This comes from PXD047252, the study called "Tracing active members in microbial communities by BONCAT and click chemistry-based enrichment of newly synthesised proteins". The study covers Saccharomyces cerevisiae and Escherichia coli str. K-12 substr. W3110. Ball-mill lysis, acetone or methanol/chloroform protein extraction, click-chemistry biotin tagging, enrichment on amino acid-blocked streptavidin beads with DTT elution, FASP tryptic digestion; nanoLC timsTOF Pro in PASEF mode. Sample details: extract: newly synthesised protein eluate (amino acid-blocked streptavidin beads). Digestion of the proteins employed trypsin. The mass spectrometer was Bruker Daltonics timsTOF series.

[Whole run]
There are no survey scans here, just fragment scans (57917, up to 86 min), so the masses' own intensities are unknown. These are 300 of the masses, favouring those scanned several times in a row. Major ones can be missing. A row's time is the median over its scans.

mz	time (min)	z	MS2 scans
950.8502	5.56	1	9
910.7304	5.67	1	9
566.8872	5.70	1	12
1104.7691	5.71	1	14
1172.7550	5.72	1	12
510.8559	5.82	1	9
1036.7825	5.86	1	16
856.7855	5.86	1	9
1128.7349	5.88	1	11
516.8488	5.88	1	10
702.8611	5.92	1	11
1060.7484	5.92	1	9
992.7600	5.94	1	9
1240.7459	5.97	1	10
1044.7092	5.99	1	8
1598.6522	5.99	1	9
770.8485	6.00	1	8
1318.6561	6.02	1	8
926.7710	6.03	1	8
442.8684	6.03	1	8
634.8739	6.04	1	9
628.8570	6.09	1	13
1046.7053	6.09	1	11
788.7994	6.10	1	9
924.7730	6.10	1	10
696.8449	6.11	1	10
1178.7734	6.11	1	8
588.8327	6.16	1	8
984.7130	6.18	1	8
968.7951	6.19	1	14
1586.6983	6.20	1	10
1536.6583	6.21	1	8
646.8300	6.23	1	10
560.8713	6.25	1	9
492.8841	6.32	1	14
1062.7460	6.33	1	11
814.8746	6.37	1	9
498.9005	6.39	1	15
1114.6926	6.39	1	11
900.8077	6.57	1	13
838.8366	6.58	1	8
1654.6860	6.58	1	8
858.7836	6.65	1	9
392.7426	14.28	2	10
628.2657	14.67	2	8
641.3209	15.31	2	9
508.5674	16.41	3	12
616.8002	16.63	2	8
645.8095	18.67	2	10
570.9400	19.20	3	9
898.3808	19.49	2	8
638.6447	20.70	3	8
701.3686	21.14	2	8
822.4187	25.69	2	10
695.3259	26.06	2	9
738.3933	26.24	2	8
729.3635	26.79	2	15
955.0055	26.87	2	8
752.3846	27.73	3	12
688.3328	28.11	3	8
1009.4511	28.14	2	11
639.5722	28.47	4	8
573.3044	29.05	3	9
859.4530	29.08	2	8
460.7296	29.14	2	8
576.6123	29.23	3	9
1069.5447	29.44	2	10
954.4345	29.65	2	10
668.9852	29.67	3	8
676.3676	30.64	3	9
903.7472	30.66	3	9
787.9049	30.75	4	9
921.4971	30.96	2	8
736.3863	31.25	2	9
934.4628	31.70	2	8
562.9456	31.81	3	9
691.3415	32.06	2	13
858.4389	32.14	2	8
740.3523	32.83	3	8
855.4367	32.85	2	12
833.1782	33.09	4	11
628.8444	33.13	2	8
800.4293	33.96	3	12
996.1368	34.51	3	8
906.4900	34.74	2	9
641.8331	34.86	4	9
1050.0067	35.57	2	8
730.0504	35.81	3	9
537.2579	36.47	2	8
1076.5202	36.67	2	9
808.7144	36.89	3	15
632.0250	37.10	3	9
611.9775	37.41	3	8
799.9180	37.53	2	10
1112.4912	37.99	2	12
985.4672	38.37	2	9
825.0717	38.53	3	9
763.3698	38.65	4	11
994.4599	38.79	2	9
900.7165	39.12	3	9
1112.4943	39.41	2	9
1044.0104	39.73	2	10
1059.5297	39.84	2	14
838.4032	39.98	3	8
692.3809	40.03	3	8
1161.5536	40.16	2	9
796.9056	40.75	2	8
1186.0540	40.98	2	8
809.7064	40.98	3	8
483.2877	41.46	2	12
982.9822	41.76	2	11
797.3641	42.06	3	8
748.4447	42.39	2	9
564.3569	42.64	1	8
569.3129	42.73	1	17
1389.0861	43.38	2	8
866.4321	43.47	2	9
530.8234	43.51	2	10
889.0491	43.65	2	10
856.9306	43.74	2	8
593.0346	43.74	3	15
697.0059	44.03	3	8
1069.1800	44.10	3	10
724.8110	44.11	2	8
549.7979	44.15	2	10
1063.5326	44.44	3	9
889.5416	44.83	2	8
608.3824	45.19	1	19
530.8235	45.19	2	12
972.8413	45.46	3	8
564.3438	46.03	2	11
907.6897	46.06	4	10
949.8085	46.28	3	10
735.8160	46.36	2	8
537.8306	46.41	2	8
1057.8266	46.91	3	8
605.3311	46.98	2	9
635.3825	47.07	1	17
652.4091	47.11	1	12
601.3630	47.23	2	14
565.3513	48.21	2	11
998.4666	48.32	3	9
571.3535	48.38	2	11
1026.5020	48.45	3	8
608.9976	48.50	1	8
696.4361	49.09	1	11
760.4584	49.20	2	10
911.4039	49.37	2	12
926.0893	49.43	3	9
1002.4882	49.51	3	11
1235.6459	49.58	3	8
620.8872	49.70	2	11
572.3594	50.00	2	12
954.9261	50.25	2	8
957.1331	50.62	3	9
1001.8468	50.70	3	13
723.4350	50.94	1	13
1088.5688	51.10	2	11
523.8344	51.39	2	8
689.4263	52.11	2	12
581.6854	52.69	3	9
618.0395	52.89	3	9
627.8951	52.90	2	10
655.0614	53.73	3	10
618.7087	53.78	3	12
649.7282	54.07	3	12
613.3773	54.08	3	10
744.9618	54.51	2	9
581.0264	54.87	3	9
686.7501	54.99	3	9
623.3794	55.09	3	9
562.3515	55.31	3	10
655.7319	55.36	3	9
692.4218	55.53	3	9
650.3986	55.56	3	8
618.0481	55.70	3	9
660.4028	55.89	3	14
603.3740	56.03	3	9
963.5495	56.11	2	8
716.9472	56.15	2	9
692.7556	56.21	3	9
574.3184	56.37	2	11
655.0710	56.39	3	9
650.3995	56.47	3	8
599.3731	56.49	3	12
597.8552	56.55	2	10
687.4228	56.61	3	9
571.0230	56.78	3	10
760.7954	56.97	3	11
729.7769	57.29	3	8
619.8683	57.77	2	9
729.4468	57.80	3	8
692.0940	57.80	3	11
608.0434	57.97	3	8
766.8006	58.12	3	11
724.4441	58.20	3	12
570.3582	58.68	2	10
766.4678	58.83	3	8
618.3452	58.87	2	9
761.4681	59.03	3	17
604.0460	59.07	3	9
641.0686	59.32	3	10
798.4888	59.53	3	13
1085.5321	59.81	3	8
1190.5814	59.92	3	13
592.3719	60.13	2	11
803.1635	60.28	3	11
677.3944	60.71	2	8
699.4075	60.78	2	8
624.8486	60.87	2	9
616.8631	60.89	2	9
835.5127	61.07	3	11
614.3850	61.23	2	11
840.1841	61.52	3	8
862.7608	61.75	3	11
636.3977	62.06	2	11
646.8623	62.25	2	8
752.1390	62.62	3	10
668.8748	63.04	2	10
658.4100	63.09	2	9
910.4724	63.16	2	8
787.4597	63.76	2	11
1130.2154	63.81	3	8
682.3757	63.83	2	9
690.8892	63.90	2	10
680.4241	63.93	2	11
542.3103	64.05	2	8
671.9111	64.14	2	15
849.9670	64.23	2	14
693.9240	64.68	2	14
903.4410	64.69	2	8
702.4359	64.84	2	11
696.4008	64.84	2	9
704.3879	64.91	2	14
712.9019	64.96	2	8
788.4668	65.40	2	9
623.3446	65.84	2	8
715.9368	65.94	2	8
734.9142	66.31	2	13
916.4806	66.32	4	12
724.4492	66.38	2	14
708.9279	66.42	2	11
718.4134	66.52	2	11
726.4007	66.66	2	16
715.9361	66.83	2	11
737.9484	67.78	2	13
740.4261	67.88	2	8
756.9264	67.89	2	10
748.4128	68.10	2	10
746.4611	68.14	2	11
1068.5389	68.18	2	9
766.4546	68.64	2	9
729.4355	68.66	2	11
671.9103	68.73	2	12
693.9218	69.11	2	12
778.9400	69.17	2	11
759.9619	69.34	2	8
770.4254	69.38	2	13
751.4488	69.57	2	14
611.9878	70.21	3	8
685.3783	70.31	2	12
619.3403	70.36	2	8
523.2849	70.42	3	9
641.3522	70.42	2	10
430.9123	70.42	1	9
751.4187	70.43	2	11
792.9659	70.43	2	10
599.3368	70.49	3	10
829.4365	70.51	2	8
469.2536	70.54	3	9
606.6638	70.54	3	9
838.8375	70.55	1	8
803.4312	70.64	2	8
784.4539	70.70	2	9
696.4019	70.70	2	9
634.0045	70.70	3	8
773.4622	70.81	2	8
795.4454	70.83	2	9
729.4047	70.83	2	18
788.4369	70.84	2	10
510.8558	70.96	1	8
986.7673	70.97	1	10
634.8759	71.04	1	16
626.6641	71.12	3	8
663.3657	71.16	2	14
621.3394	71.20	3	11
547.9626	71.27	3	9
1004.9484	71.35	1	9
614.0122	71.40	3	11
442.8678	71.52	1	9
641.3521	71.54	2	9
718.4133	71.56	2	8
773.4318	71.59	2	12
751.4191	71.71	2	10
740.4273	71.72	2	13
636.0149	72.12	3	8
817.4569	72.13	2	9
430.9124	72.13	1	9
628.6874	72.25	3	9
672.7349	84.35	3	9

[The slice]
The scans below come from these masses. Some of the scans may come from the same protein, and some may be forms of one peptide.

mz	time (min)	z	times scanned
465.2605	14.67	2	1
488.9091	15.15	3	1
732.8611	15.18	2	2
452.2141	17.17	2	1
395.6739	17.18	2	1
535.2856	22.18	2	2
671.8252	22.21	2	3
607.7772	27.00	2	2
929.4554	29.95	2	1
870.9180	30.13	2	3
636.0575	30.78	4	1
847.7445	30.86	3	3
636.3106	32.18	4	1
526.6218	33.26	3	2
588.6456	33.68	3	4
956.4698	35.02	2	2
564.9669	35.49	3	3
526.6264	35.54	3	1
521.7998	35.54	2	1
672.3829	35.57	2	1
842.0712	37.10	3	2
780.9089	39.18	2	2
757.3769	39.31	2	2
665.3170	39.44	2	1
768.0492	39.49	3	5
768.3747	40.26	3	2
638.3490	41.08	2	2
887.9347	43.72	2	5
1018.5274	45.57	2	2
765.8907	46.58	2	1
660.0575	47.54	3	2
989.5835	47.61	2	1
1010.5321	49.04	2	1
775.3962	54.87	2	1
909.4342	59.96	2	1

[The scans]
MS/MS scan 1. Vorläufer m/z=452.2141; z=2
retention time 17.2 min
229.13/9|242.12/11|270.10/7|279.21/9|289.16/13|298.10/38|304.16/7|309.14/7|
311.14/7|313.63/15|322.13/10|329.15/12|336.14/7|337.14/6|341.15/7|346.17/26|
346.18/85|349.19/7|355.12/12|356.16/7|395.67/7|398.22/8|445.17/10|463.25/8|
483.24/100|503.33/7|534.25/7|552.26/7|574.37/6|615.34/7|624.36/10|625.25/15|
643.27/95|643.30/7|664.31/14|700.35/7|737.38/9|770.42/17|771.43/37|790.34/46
Peak assignments: y5++ (242.12); int. C[Carbamidomethyl]H-CO (270.10); y3 (289.16); int. C[Carbamidomethyl]H (298.10); y6-NH3++ (313.63); y6++ (322.13); y4-NH3 (329.15); y4 (346.18); int. C[Carbamidomethyl]HG (355.12); y7++ (395.67); int. FC[Carbamidomethyl]H (445.17); y5 (483.24); y6 (643.27); y7 (790.34)
Candidate: LFC[Carbamidomethyl]HGGGR, 0.99
From: Phosphoserine aminotransferase (serC, P23721)

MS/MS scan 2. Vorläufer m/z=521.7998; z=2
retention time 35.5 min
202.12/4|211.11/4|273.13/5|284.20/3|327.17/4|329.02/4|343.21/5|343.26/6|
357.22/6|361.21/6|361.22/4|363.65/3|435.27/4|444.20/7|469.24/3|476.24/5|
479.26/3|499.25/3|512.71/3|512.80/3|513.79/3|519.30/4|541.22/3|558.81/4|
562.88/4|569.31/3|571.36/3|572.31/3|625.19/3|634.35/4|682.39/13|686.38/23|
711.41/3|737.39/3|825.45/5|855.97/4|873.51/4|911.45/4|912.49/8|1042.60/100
Peak assignments: y3-H2O (343.21); b3 (357.22); y3 (361.22); y4 (476.24); p-H2O++ (512.80); y5-NH3 (572.31); b6 (682.39); y6 (686.38); y7-NH3 (825.45); y8-NH3 (912.49); p (1042.60)
Candidate: LSRPIDVSR, 0.55
From: Phosphoserine aminotransferase (serC, P23721), if the peptide is right

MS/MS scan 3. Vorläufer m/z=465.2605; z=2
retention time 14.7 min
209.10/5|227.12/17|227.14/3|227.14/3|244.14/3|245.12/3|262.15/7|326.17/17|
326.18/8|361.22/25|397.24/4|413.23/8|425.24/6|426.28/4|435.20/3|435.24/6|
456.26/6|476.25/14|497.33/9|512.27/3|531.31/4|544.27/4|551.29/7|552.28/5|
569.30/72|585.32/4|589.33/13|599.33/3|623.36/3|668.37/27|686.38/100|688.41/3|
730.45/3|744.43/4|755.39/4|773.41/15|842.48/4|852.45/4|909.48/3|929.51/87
Peak assignments: b2-NH3 (227.12); b2 (244.14); y2-NH3 (245.12); y2 (262.15); int. PID (326.17); b6-NH3++ (326.18); y3 (361.22); y7-NH3++ (413.23); int. PIDV (425.24); p-H2O++ (456.26); y4 (476.25); int. PIDVS (512.27); b5-H2O (551.29); b5-NH3 (552.28); b5 (569.30); y5 (589.33); b6 (668.37); y6 (686.38); b7 (755.39); y7 (842.48); p (929.51)
Candidate: SRPIDVSR, 0.99
From: Phosphoserine aminotransferase (serC, P23721)

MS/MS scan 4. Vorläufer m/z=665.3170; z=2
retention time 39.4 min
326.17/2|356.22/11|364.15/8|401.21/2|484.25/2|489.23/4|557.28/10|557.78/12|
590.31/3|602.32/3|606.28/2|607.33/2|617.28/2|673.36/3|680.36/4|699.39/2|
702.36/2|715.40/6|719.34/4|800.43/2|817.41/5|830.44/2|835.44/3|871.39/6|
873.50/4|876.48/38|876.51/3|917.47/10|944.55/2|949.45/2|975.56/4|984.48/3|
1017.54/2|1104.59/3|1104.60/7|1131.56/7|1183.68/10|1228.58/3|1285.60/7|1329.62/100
Peak assignments: b3 (364.15); y8++ (557.28); y8++ iso1 (557.78); y4-NH3 (590.31); y9-NH3++ (606.28); y4 (607.33); y5-NH3 (719.34); y6 (835.44); y9 (1228.58); p (1329.62)
Candidate: TDFMVEFERR, 0.90
From: Phosphoserine aminotransferase (serC, P23721)

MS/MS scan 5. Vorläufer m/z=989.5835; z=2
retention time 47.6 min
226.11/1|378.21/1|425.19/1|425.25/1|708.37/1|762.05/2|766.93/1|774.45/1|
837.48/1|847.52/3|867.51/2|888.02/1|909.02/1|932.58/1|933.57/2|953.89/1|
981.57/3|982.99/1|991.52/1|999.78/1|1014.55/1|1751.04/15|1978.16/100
Peak assignments: b9 (837.48); y16++ (847.52); y17-NH3++ (867.51); b17++ (888.02); y17 (1751.04); p (1978.16)
Candidate: NIGPAGLTIVIVREDLLGK, 0.90
From: Phosphoserine aminotransferase (serC, P23721)

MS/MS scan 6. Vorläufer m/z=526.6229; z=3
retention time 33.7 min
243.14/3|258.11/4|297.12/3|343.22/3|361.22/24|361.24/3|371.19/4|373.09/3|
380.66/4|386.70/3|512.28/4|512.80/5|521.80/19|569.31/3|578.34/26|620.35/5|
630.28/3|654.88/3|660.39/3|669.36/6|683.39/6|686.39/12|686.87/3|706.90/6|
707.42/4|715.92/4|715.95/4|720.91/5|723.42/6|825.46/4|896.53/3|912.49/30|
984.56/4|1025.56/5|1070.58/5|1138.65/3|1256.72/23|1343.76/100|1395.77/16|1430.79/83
Peak assignments: y3 (361.22); y9-H2O++ (512.80); y9++ (521.80); y10++ (578.34); y11-NH3++ (620.35); y6-NH3 (669.36); y6 (686.39); y13-H2O++ (706.90); y7-NH3 (825.46); y8-NH3 (912.49); y9-NH3 (1025.56); y10-NH3 (1138.65); y11 (1256.72); y12 (1343.76); y13 (1430.79)
Candidate: FSSTILSRPIDVSR, 0.99
From: Phosphoserine aminotransferase (serC, P23721)

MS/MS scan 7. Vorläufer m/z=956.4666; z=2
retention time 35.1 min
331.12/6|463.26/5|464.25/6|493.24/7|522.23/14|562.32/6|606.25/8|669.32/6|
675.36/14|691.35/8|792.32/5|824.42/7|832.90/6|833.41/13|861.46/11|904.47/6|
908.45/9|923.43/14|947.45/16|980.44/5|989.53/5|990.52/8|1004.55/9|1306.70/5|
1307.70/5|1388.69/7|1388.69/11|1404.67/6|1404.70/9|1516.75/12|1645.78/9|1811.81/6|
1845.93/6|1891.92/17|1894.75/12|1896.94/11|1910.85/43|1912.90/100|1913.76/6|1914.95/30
Peak assignments: y4 (463.26); y5 (562.32); b6 (606.25); b8-H2O (792.32); y8 (861.46); b9 (923.43); b10 (980.44); y10 (989.53); y13 (1306.70); y13 iso1 (1307.70)
Candidate: FTDGGQFGLGAEVAVSTQK, 0.90
From: Gamma-glutamyl phosphate reductase (proA, P07004)

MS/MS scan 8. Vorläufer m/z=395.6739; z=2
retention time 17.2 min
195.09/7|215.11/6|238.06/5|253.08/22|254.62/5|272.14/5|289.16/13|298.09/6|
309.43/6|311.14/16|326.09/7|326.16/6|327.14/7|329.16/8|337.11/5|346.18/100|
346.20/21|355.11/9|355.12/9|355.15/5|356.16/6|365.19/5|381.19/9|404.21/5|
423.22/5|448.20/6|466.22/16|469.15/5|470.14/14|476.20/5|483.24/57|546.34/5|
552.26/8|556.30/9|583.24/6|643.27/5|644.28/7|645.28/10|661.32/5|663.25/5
Compared with scan 1, the neutral mass is about 113.08 Da lighter. The peaks in common include that scan's y3, y4, y5 and y6.
Peak assignments: y2-NH3 (215.11); y3-NH3 (272.14); y3 (289.16); int. C[Carbamidomethyl]H (298.09); y4-NH3 (329.16); y4 (346.18); int. C[Carbamidomethyl]HG (355.12); y5-NH3 (466.22); y5 (483.24); y6 (643.27)
Candidate: FC[Carbamidomethyl]HGGGR, 0.98
From: Phosphoserine aminotransferase (serC, P23721)

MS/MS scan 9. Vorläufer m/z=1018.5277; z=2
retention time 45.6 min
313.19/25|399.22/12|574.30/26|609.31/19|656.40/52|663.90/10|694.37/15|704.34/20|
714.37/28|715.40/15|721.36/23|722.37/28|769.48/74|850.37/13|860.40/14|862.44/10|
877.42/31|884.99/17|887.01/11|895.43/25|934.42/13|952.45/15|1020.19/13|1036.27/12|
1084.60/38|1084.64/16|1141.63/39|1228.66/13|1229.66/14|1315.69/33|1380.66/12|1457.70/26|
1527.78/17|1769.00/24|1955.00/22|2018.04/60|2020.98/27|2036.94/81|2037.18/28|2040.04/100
Peak assignments: b3 (313.19); b5 (574.30); y6 (656.40); b6-NH3 (704.34); b6 (721.36); y7 (769.48); y16++ (862.44); b8-H2O (877.42); b8 (895.43); b9 (952.45); y10 (1084.60); y11 (1141.63); y12 (1228.66); y12 iso1 (1229.66); y13 (1315.69); b13 (1380.66)
Candidate: AQIFNFSSGPAM[Oxidation]LPAEVLK, 0.90
From: Phosphoserine aminotransferase (serC, P23721)

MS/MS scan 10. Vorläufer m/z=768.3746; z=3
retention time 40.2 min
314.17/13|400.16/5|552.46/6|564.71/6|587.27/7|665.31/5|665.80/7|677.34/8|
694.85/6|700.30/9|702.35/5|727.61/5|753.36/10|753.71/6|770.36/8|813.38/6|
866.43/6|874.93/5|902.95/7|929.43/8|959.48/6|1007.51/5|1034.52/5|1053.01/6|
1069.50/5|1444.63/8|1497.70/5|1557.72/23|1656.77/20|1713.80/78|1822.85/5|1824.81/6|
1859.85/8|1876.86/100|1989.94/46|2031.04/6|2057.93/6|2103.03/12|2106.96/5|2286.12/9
Peak assignments: b3 (314.17); y11++ (665.31); y11++ iso1 (665.80); y13-H2O++ (770.36); y7 (866.43); y12 (1444.63); y13 (1557.72); y14 (1656.77); y15 (1713.80); y16-NH3 (1859.85); y16 (1876.86); y17 (1989.94); y18 (2103.03)
Candidate: AELLYGVIDNSDFYRN[Deamidated]DVAK, 0.80
From: Phosphoserine aminotransferase (serC, P23721), if the peptide is right

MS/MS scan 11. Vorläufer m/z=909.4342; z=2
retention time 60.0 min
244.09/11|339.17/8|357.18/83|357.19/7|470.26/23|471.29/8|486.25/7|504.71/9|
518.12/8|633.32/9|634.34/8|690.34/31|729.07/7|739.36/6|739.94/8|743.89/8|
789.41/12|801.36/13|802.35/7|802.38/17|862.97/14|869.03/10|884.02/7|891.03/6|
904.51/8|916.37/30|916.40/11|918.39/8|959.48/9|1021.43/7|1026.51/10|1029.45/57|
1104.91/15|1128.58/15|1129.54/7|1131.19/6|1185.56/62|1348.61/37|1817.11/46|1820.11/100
Peak assignments: b2 (244.09); b3-H2O (339.17); b3 (357.18); b4 (470.26); b5 (633.32); b6 (690.34); b7 (789.41); y6 (801.36); y7 (916.37); y8 (1029.45); y10 (1185.56); y11 (1348.61)
Candidate: [Carbamyl]-AELLYGVIDNSDFYR, 0.85
From: Phosphoserine aminotransferase (serC, P23721)

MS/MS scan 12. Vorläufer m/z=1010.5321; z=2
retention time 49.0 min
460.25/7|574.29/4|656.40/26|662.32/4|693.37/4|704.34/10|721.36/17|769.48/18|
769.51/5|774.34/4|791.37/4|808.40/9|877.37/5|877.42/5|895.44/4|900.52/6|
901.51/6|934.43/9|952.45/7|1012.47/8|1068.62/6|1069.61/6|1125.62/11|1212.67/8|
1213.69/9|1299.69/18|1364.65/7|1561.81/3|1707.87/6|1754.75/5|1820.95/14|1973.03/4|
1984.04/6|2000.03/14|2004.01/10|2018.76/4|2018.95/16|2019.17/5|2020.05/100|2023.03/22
Compared with scan 9, the neutral mass is about 15.99 Da lighter. The peaks in common include that scan's b5, b6, b8, b9, y6 and y7. Shifted by that mass: that scan's b13 to 1364.65, y10 to 1068.62, y11 to 1125.62, y12 to 1212.67, y13 to 1299.69.
Peak assignments: b4 (460.25); b5 (574.29); y6 (656.40); a6 (693.37); b6-NH3 (704.34); b6 (721.36); y7 (769.48); b7-NH3 (791.37); b7 (808.40); b8-H2O (877.42); b8 (895.44); y8 (900.52); y8 iso1 (901.51); b9-H2O (934.43); b9 (952.45); y10 (1068.62); y11 (1125.62); y12 (1212.67); y13 (1299.69); b13 (1364.65); y16 (1707.87); y17 (1820.95); p (2020.05)
Candidate: AQIFNFSSGPAMLPAEVLK, 0.99
From: Phosphoserine aminotransferase (serC, P23721)

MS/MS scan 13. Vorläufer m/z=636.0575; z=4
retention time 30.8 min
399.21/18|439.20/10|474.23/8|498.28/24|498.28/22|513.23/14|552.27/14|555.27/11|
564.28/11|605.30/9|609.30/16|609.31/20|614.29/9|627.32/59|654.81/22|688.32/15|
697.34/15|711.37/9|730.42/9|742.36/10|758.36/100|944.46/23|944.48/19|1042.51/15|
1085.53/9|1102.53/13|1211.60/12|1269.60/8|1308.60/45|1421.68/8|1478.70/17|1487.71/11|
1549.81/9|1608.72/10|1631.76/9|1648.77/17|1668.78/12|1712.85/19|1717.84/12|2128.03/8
Peak assignments: y3 (399.21); b4-NH3 (439.20); y4 (498.28); y5-H2O (609.31); y5 (627.32); b11-H2O++ (654.81); y6 (758.36); y8 (944.46); y10 (1102.53); b10 (1269.60); b11-H2O (1308.60); b12-H2O (1421.68); b13-H2O (1478.70)
Candidate: QAQQELRDWNGLGTSVMEVSHR, 0.90
From: Phosphoserine aminotransferase (serC, P23721)

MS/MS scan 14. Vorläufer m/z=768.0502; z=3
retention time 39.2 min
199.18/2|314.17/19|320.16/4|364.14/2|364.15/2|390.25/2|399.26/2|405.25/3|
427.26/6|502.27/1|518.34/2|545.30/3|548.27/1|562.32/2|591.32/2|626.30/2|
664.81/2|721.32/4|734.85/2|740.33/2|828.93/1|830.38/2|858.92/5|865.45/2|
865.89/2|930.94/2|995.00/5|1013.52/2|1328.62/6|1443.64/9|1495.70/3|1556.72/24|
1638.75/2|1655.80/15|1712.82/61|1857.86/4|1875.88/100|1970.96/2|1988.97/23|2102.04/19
Peak assignments: b3 (314.17); int. YGV (320.16); b4 (427.26); y11++ (664.81); y7 (865.45); y17++ (995.00); y11 (1328.62); y12 (1443.64); y13 (1556.72); y14 (1655.80); y15 (1712.82); y16-H2O (1857.86); y16 (1875.88); y17-H2O (1970.96); y17 (1988.97); y18 (2102.04)
Candidate: AELLYGVIDNSDFYRNDVAK, 0.90
From: Phosphoserine aminotransferase (serC, P23721)

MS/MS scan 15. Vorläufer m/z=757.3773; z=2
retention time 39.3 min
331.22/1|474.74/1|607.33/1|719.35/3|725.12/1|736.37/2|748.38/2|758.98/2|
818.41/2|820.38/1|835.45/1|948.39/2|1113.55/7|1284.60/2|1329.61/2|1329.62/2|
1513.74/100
Peak assignments: y2 (331.22); y7-H2O++ (474.74); y4 (607.33); y5-NH3 (719.35); y5 (736.37); p-H2O++ (748.38); y6-NH3 (818.41); y6 (835.45); y8 (1113.55); y10 (1329.62); p (1513.74)
Candidate: ALTDFMVEFERR, 0.99
From: Phosphoserine aminotransferase (serC, P23721)

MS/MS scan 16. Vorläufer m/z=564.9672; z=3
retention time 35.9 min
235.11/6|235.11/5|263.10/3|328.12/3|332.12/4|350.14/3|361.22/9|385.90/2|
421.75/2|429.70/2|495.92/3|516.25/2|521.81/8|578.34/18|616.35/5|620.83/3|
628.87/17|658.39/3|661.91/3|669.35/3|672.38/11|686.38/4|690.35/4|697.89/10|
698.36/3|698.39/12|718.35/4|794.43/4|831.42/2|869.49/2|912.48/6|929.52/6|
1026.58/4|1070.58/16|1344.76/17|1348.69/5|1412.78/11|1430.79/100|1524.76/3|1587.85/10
Compared with scan 6, this peptide measures about 115.03 Da heavier. Recurring here: scan 6's y3, y6, y9++, y10++ and y13.
Peak assignments: a2 (235.11); b2 (263.10); b3-H2O (332.12); b3 (350.14); y3 (361.22); y7++ (421.75); y9++ (521.81); y10++ (578.34); y11++ (628.87); y6-NH3 (669.35); y12++ (672.38); y6 (686.38); y8-NH3 (912.48); y8 (929.52); y13-H2O (1412.78); y13 (1430.79)
Candidate: DFSSTILSRPIDVSR, 0.99
From: Phosphoserine aminotransferase (serC, P23721)

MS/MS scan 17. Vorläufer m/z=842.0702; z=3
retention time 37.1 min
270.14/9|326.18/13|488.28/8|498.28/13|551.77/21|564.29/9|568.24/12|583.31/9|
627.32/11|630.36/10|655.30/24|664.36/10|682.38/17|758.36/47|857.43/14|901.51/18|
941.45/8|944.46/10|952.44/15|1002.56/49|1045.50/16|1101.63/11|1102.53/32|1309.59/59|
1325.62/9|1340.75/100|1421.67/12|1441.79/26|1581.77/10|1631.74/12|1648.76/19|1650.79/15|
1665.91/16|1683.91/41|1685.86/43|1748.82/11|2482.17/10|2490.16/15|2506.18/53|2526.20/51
Compared with scan 13, this peptide measures about 17.01 Da lighter. The peaks in common include scan 13's y4, y5, y6, y8 and y10.
Peak assignments: y4 (498.28); y10++ (551.77); b5 (568.24); y5 (627.32); b11++ (655.30); y6 (758.36); y7 (857.43); y8 (944.46); b8 (952.44); y9 (1045.50); y10 (1102.53); b11 (1309.59); b16-H2O (1748.82)
Candidate: [Gln->pyro-Glu]-QAQQELRDWNGLGTSVMEVSHR, 0.90
From: Phosphoserine aminotransferase (serC, P23721)
Likely co-fragmented peptide: ELTPAAVTGTLTTPVGR (2+), giving b6 (583.31); y6 (630.36); b7 (682.38); y9 (901.51); y10 (1002.56); y11 (1101.63); y14 (1340.75)

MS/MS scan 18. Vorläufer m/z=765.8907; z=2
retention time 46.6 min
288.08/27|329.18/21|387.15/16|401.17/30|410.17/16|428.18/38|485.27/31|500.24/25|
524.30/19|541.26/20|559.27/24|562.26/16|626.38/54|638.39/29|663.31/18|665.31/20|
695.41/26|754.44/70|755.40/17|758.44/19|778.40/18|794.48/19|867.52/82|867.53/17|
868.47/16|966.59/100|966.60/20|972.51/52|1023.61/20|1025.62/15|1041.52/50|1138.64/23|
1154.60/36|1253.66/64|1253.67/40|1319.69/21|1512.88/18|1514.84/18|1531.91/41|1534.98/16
Peak assignments: b4-H2O (428.18); b5-H2O (541.26); b5 (559.27); y6 (562.26); y7 (663.31); b7 (755.40); b8 (868.47); y10 (972.51); b13 (1253.67)
Candidate: EQSTIPVITGGIGVC[Carbamidomethyl], 0.90
From: Gamma-glutamyl phosphate reductase (proA, P07004)

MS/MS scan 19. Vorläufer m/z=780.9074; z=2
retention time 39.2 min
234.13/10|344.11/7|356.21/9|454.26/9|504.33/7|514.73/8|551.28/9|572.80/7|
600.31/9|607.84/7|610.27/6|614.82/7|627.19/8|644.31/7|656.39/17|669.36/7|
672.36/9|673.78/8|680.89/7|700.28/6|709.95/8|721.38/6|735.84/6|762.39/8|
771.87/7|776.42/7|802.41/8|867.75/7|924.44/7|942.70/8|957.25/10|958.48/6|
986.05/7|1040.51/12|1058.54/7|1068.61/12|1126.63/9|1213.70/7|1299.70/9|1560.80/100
Against scan 12, the neutral mass is about 459.25 Da lighter. Shared peaks include scan 12's y6, y10 and y13.
Peak assignments: a2 (234.13); y6 (656.39); y10 (1068.61); y13 (1299.70); p (1560.80)
Candidate: NFSSGPAMLPAEVLK, 0.60
From: Phosphoserine aminotransferase (serC, P23721), if the peptide is right

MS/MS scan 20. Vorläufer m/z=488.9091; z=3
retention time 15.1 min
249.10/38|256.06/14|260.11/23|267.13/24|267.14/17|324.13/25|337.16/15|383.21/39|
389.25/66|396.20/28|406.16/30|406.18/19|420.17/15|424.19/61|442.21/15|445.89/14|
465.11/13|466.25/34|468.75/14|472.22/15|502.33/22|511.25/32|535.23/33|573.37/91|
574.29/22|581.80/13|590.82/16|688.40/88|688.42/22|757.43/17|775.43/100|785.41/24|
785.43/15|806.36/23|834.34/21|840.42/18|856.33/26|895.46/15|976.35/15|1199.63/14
Peak assignments: b2-H2O (249.10); b3 (324.13); y3 (389.25); int. HGTQ (424.19); y4 (502.33); b5-H2O (535.23); y5 (573.37); y6 (688.40); y7 (775.43); y8-NH3 (895.46)
Candidate: EHGTQHSDAILTR, 0.99
From: Gamma-glutamyl phosphate reductase (proA, P07004)

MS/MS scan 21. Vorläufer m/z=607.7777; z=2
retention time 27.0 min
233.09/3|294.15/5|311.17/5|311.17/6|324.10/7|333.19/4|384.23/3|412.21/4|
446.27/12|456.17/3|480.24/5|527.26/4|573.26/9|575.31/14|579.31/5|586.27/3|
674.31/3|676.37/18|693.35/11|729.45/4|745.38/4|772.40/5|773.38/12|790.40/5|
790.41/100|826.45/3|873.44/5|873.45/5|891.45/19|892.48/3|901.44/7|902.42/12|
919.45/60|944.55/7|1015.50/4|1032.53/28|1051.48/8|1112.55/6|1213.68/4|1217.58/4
Peak assignments: b2 (324.10); y4 (480.24); int. PNVFD (573.26); y5 (579.31); y6 (693.35); y7-H2O (772.40); y7-NH3 (773.38); y7 (790.41); y8 (891.45); y9 (1051.48)
Candidate: YC[Carbamidomethyl]TPNVFDAK, 0.99
From: Phosphoserine aminotransferase (serC, P23721)

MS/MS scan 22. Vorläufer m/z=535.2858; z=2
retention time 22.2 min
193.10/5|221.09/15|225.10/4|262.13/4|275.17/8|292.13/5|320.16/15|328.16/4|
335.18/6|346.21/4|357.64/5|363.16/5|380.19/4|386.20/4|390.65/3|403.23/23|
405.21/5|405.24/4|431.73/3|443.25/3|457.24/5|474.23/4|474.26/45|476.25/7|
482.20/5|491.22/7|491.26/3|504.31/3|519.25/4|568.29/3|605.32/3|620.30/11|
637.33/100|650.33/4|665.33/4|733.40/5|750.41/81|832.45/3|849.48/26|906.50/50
Peak assignments: a2 (193.10); b2 (221.09); y2 (275.17); int. YAG (292.13); b3 (320.16); int. AGAQ (328.16); y3 (346.21); y4-NH3 (386.20); y4 (403.23); int. IYAG (405.21); y5-NH3 (457.24); y5 (474.26); y6-NH3 (620.30); y6 (637.33); y7-NH3 (733.40); y7 (750.41); y8-NH3 (832.45); y8 (849.48); y9 (906.50)
Candidate: YGVIYAGAQK, 0.99
From: Phosphoserine aminotransferase (serC, P23721)

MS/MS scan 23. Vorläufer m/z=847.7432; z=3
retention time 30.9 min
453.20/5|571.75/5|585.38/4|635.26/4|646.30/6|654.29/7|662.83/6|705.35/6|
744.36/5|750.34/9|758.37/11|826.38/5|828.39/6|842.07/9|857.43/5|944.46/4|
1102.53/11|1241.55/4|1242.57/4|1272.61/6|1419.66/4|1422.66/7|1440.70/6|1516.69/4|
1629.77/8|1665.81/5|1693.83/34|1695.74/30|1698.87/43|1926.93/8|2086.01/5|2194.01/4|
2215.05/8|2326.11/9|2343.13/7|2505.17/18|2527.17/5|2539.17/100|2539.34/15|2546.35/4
Same neutral mass as scan 13, at another charge and at about the same time. Shared peaks include that scan's y6, y8 and y10.
Peak assignments: y6 (758.37); p-NH3+++ (842.07); y7 (857.43); y8 (944.46); y10 (1102.53); y12 (1272.61); b12-NH3 (1422.66); y18 (2086.01)
Candidate: QAQQELRDWNGLGTSVMEVSHR, 0.90
From: Phosphoserine aminotransferase (serC, P23721)

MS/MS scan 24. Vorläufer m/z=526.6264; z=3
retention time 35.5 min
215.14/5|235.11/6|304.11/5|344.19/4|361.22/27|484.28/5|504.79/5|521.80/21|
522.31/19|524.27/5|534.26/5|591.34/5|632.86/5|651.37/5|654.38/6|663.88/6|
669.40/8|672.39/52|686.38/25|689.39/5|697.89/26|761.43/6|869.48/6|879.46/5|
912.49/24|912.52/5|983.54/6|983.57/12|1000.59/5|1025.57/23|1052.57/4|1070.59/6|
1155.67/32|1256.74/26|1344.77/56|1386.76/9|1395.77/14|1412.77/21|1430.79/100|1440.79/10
Same precursor as scan 6, but 2 min later. The peaks in common include scan 6's y3, y6, y11 and y13.
Peak assignments: y3-NH3 (344.19); y3 (361.22); y12-NH3++ (663.88); y12++ (672.39); y6 (686.38); y8-NH3 (912.49); y9-NH3 (1025.57); y10 (1155.67); y11 (1256.74); y13 (1430.79)
Candidate: FSSTILSRPIDVSR, 0.99
From: Phosphoserine aminotransferase (serC, P23721)

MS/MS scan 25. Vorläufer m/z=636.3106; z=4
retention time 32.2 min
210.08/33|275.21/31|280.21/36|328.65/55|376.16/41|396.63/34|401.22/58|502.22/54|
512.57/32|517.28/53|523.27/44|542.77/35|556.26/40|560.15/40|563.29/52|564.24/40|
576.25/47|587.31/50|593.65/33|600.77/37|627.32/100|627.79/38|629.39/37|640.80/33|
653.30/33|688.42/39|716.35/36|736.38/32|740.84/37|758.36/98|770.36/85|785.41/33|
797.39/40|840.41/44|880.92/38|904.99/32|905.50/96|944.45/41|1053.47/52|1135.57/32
Peak assignments: y9++ (523.27); y10-H2O++ (542.77); y5 (627.32); y6 (758.36); y7-NH3 (840.41); y8 (944.45)
Candidate: QAQQELRDWNGLGTSVMEVSHR with an M+1 precursor, 0.35 or QAQQELRDWN[Deamidated]GLGTSVMEVSHR, 0.10
From: Phosphoserine aminotransferase (serC, P23721), if the peptide is right

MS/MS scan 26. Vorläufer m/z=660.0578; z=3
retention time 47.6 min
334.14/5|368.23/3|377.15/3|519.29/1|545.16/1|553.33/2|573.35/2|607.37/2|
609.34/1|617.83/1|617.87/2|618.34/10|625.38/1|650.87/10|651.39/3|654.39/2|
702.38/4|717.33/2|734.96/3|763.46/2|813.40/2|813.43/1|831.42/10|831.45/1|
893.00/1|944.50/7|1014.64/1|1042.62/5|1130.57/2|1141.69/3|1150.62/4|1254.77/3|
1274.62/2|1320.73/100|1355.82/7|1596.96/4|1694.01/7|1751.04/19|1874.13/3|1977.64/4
Peak assignments: p-NH3+++ (654.39); y13++ (734.96); y14++ (763.46); y7-NH3 (813.43); y9 (1042.62); y10 (1141.69); y11 (1254.77); y12 (1355.82); y15 (1596.96); y16 (1694.01); y17 (1751.04)
Candidate: NIGPAGLTIVIVREDLLGK, 0.99
From: Phosphoserine aminotransferase (serC, P23721)

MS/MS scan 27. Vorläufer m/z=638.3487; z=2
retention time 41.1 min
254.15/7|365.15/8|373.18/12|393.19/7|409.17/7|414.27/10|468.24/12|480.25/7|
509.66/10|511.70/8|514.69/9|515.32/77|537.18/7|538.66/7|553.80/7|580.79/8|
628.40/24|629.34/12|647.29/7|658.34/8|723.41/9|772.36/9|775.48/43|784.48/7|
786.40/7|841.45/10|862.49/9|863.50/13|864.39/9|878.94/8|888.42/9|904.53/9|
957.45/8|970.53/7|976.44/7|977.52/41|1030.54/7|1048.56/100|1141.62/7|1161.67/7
Peak assignments: y5 (515.32); y6 (628.40); p-H2O++ (629.34); y7 (775.48); y8 (862.49); y9 (977.52); y10-H2O (1030.54); y10 (1048.56); y11 (1161.67)
Candidate: NIADSFLPALSK, 0.99
From: Gamma-glutamyl phosphate reductase (proA, P07004)

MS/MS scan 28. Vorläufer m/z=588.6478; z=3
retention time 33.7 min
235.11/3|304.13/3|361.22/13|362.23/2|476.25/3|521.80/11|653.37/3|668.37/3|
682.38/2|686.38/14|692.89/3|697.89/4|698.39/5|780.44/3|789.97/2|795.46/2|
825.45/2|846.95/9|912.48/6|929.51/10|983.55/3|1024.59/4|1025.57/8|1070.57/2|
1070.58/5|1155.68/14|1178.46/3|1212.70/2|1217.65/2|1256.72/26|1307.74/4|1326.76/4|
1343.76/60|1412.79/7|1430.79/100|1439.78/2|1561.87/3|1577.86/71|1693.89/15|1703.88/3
Relative to scan 16, this peptide measures about 71.04 Da heavier. The peaks in common include scan 16's y3, y6, y8, y9++ and y13.
Peak assignments: y3 (361.22); y4 (476.25); y9++ (521.80); y6-H2O (668.37); y6 (686.38); y14-H2O++ (780.44); y7-NH3 (825.45); y15++ (846.95); y8-NH3 (912.48); y8 (929.51); y9-H2O (1024.59); y9-NH3 (1025.57); y10 (1155.68); y11 (1256.72); y12-NH3 (1326.76); y12 (1343.76); y13-H2O (1412.79); y13 (1430.79); y14 (1577.86)
Candidate: ADFSSTILSRPIDVSR, 0.99
From: Phosphoserine aminotransferase (serC, P23721)

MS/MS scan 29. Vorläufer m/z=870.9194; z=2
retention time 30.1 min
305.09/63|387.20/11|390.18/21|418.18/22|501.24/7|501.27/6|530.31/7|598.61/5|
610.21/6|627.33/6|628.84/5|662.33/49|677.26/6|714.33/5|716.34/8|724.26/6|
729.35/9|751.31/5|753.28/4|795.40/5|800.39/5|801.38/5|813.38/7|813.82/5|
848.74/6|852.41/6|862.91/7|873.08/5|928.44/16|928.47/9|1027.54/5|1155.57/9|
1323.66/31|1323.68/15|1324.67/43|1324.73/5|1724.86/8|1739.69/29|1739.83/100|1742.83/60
Peak assignments: b3 (305.09); y3 (387.20); a4 (390.18); b4 (418.18); y4 (501.24); y13++ (662.33); b8 (714.33); y6 (729.35); b9-H2O (795.40); y7 (800.39); y7 iso1 (801.38); b9 (813.38); y8 (928.44); y11 (1155.57); y13 (1323.66); y13 iso1 (1324.67)
Candidate: SC[Carbamidomethyl]GLPAGAVQAIDNPDR, 0.99
From: Gamma-glutamyl phosphate reductase (proA, P07004)

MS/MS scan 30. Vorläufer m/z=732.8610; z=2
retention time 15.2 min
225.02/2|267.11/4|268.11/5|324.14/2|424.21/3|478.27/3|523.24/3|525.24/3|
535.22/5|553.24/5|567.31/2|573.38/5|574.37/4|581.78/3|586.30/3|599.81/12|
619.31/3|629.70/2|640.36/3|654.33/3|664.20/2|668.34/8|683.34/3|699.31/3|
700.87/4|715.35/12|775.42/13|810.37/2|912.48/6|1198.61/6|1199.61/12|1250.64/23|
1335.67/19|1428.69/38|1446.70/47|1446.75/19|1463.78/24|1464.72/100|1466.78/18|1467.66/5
Peak assignments: b2 (267.11); a5 (525.24); b5-H2O (535.22); b5 (553.24); y5 (573.38); y11++ (599.81); y12++ (668.34); y7 (775.42); y8 (912.48); y11 (1198.61); y12 (1335.67); p (1464.72)
Candidate: EHGTQHSDAILTR, 0.90
From: Gamma-glutamyl phosphate reductase (proA, P07004)

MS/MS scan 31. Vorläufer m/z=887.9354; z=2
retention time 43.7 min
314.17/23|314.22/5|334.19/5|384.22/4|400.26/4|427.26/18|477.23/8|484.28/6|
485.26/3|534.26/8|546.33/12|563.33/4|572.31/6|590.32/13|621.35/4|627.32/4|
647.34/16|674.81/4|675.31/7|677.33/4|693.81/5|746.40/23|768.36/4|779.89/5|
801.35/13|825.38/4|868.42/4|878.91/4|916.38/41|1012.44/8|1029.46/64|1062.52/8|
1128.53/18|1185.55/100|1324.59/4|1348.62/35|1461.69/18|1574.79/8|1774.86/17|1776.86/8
Relative to scan 11, the neutral mass is about 43.00 Da lighter. Shared peaks include scan 11's y6, y7, y8, y10 and y11. Shifted by that mass: that scan's b3 to 314.17, b4 to 427.26, b5 to 590.32, b6 to 647.34, b7 to 746.40.
Peak assignments: b3 (314.17); b4 (427.26); y3 (485.26); b5-H2O (572.31); b5 (590.32); b6 (647.34); y11++ (674.81); y11++ iso1 (675.31); b7 (746.40); y6 (801.35); y7 (916.38); y8-NH3 (1012.44); y8 (1029.46); y9 (1128.53); y10 (1185.55); y11 (1348.62); y12 (1461.69); y13 (1574.79); p (1774.86)
Candidate: AELLYGVIDNSDFYR, 0.99
From: Phosphoserine aminotransferase (serC, P23721)

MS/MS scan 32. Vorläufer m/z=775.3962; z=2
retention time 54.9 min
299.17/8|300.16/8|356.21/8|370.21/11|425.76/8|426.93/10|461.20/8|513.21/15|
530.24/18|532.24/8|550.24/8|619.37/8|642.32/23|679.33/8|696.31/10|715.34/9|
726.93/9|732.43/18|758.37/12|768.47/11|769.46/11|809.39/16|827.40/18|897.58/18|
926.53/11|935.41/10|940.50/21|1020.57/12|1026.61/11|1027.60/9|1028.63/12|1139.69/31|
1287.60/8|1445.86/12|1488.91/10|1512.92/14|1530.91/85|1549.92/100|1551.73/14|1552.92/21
Peak assignments: b3 (299.17); b4 (370.21); b5-NH3 (513.21); b5 (530.24); b7-H2O (696.31); b8-H2O (809.39); b8 (827.40); b9 (940.50); y9 (1020.57); b12-H2O (1287.60)
Candidate: ANIAC[Carbamidomethyl]PSILDYSIL, 0.90
From: Phosphoserine aminotransferase (serC, P23721)

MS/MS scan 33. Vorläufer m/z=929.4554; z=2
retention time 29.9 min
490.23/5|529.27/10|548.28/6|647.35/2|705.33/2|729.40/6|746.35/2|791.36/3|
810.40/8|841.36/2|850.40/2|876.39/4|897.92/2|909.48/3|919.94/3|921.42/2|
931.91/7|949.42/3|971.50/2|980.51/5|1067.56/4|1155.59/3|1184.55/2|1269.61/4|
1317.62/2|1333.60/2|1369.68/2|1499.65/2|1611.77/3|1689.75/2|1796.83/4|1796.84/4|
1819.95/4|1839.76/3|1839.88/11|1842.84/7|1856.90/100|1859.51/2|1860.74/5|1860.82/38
Peak assignments: b4 (490.23); y5 (548.28); y6 (647.35); b7 (791.36); y7 (810.40); y8 (909.48); b9 (949.42); y9 (980.51); y10 (1067.56); y12 (1269.61); y15 (1611.77)
Candidate: FVNEVDSSAVYVNASTR, 0.99
From: Gamma-glutamyl phosphate reductase (proA, P07004)

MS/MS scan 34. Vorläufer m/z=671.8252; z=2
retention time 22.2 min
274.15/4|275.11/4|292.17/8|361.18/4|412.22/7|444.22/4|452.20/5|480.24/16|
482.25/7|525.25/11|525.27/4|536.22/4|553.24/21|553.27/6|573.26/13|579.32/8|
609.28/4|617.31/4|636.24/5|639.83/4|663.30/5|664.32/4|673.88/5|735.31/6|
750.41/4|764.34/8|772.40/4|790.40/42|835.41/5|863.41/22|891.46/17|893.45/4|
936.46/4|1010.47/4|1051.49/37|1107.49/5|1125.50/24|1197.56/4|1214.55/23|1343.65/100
Relative to scan 21, the neutral mass is about 128.10 Da heavier. Shared peaks include scan 21's y4, y5, y7, y8 and y9. Shifted by that mass: scan 21's b2 to 452.20 (b3 here).
Peak assignments: b2-H2O (274.15); b2 (292.17); int. TPNV (412.22); b3 (452.20); y4 (480.24); a4 (525.25); b4-NH3 (536.22); b4 (553.24); int. PNVFD (573.26); y5 (579.32); p-NH3++ (663.30); b6 (764.34); y7-H2O (772.40); y7 (790.40); a7 (835.41); b7 (863.41); y8 (891.46); b8 (1010.47); y9 (1051.49); b9-H2O (1107.49); b9 (1125.50); y10 (1214.55)
Candidate: KYC[Carbamidomethyl]TPNVFDAK, 0.99
From: Phosphoserine aminotransferase (serC, P23721)

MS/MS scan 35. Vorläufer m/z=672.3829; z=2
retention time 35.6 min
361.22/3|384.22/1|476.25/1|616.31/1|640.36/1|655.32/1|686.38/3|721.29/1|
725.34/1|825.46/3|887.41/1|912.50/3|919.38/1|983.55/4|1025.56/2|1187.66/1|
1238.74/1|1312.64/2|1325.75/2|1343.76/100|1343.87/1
Compared with scan 3, this peptide measures about 414.24 Da heavier. The peaks in common include that scan's y3, y4 and y6. Shifted by that mass: that scan's b5 to 983.55 (b9 here).
Peak assignments: y3 (361.22); y4 (476.25); y6 (686.38); y7-NH3 (825.46); y8-NH3 (912.50); b9 (983.55); y9-NH3 (1025.56); y11-H2O (1238.74); p (1343.76)
Candidate: STILSRPIDVSR, 0.90
From: Phosphoserine aminotransferase (serC, P23721)

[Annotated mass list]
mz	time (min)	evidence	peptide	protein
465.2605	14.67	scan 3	SRPIDVSR	serC
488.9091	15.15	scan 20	EHGTQHSDAILTR	proA
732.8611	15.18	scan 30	EHGTQHSDAILTR	proA
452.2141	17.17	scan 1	LFC[Carbamidomethyl]HGGGR	serC
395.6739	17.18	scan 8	FC[Carbamidomethyl]HGGGR	serC
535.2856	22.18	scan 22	YGVIYAGAQK	serC
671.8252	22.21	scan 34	KYC[Carbamidomethyl]TPNVFDAK	serC
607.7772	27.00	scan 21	YC[Carbamidomethyl]TPNVFDAK	serC
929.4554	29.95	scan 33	FVNEVDSSAVYVNASTR	proA
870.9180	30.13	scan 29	SC[Carbamidomethyl]GLPAGAVQAIDNPDR	proA
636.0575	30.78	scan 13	QAQQELRDWNGLGTSVMEVSHR	serC
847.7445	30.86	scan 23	QAQQELRDWNGLGTSVMEVSHR	serC
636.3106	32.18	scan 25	QAQQELRDWNGLGTSVMEVSHR with an M+1 precursor (only a guess)	serC, if the peptide is right
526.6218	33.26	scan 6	FSSTILSRPIDVSR	serC
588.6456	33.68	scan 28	ADFSSTILSRPIDVSR	serC
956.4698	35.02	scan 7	FTDGGQFGLGAEVAVSTQK	proA
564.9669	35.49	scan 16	DFSSTILSRPIDVSR	serC
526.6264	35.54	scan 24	FSSTILSRPIDVSR	serC
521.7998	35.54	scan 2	LSRPIDVSR (uncertain)	serC, if the peptide is right
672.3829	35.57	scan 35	STILSRPIDVSR	serC
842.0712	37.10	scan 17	[Gln->pyro-Glu]-QAQQELRDWNGLGTSVMEVSHR	serC
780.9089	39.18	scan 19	NFSSGPAMLPAEVLK (uncertain)	serC, if the peptide is right
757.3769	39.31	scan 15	ALTDFMVEFERR	serC
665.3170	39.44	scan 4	TDFMVEFERR	serC
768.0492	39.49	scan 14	AELLYGVIDNSDFYRNDVAK	serC
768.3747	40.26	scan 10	AELLYGVIDNSDFYRN[Deamidated]DVAK (uncertain)	serC, if the peptide is right
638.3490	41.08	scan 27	NIADSFLPALSK	proA
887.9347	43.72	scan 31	AELLYGVIDNSDFYR	serC
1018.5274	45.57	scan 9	AQIFNFSSGPAM[Oxidation]LPAEVLK	serC
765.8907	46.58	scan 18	EQSTIPVITGGIGVC[Carbamidomethyl]	proA
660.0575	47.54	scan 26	NIGPAGLTIVIVREDLLGK	serC
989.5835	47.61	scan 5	NIGPAGLTIVIVREDLLGK	serC
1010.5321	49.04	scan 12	AQIFNFSSGPAMLPAEVLK	serC
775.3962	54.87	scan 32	ANIAC[Carbamidomethyl]PSILDYSIL	serC
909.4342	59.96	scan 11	[Carbamyl]-AELLYGVIDNSDFYR	serC

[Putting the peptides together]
- Scans 1, 3, 4, 5, 6, 8, 9, 11, 12, 13, 14, 15, 16, 17, 21, 22, 23, 24, 26, 28, 31, 32, 34 and 35: 18 peptides of Phosphoserine aminotransferase (serC, P23721). These scans cover residues 2-42, 70-77, 112-122, 173-231, 273-292 and 349-360 of its 362 residues. Scans 2, 10, 19 and 25 may belong here too.
- Scans 7, 18, 20, 27, 29, 30 and 33: 6 peptides of Gamma-glutamyl phosphate reductase (proA, P07004). These scans cover residues 165-181, 211-225, 264-275, 335-347 and 355-390 of its 417 residues.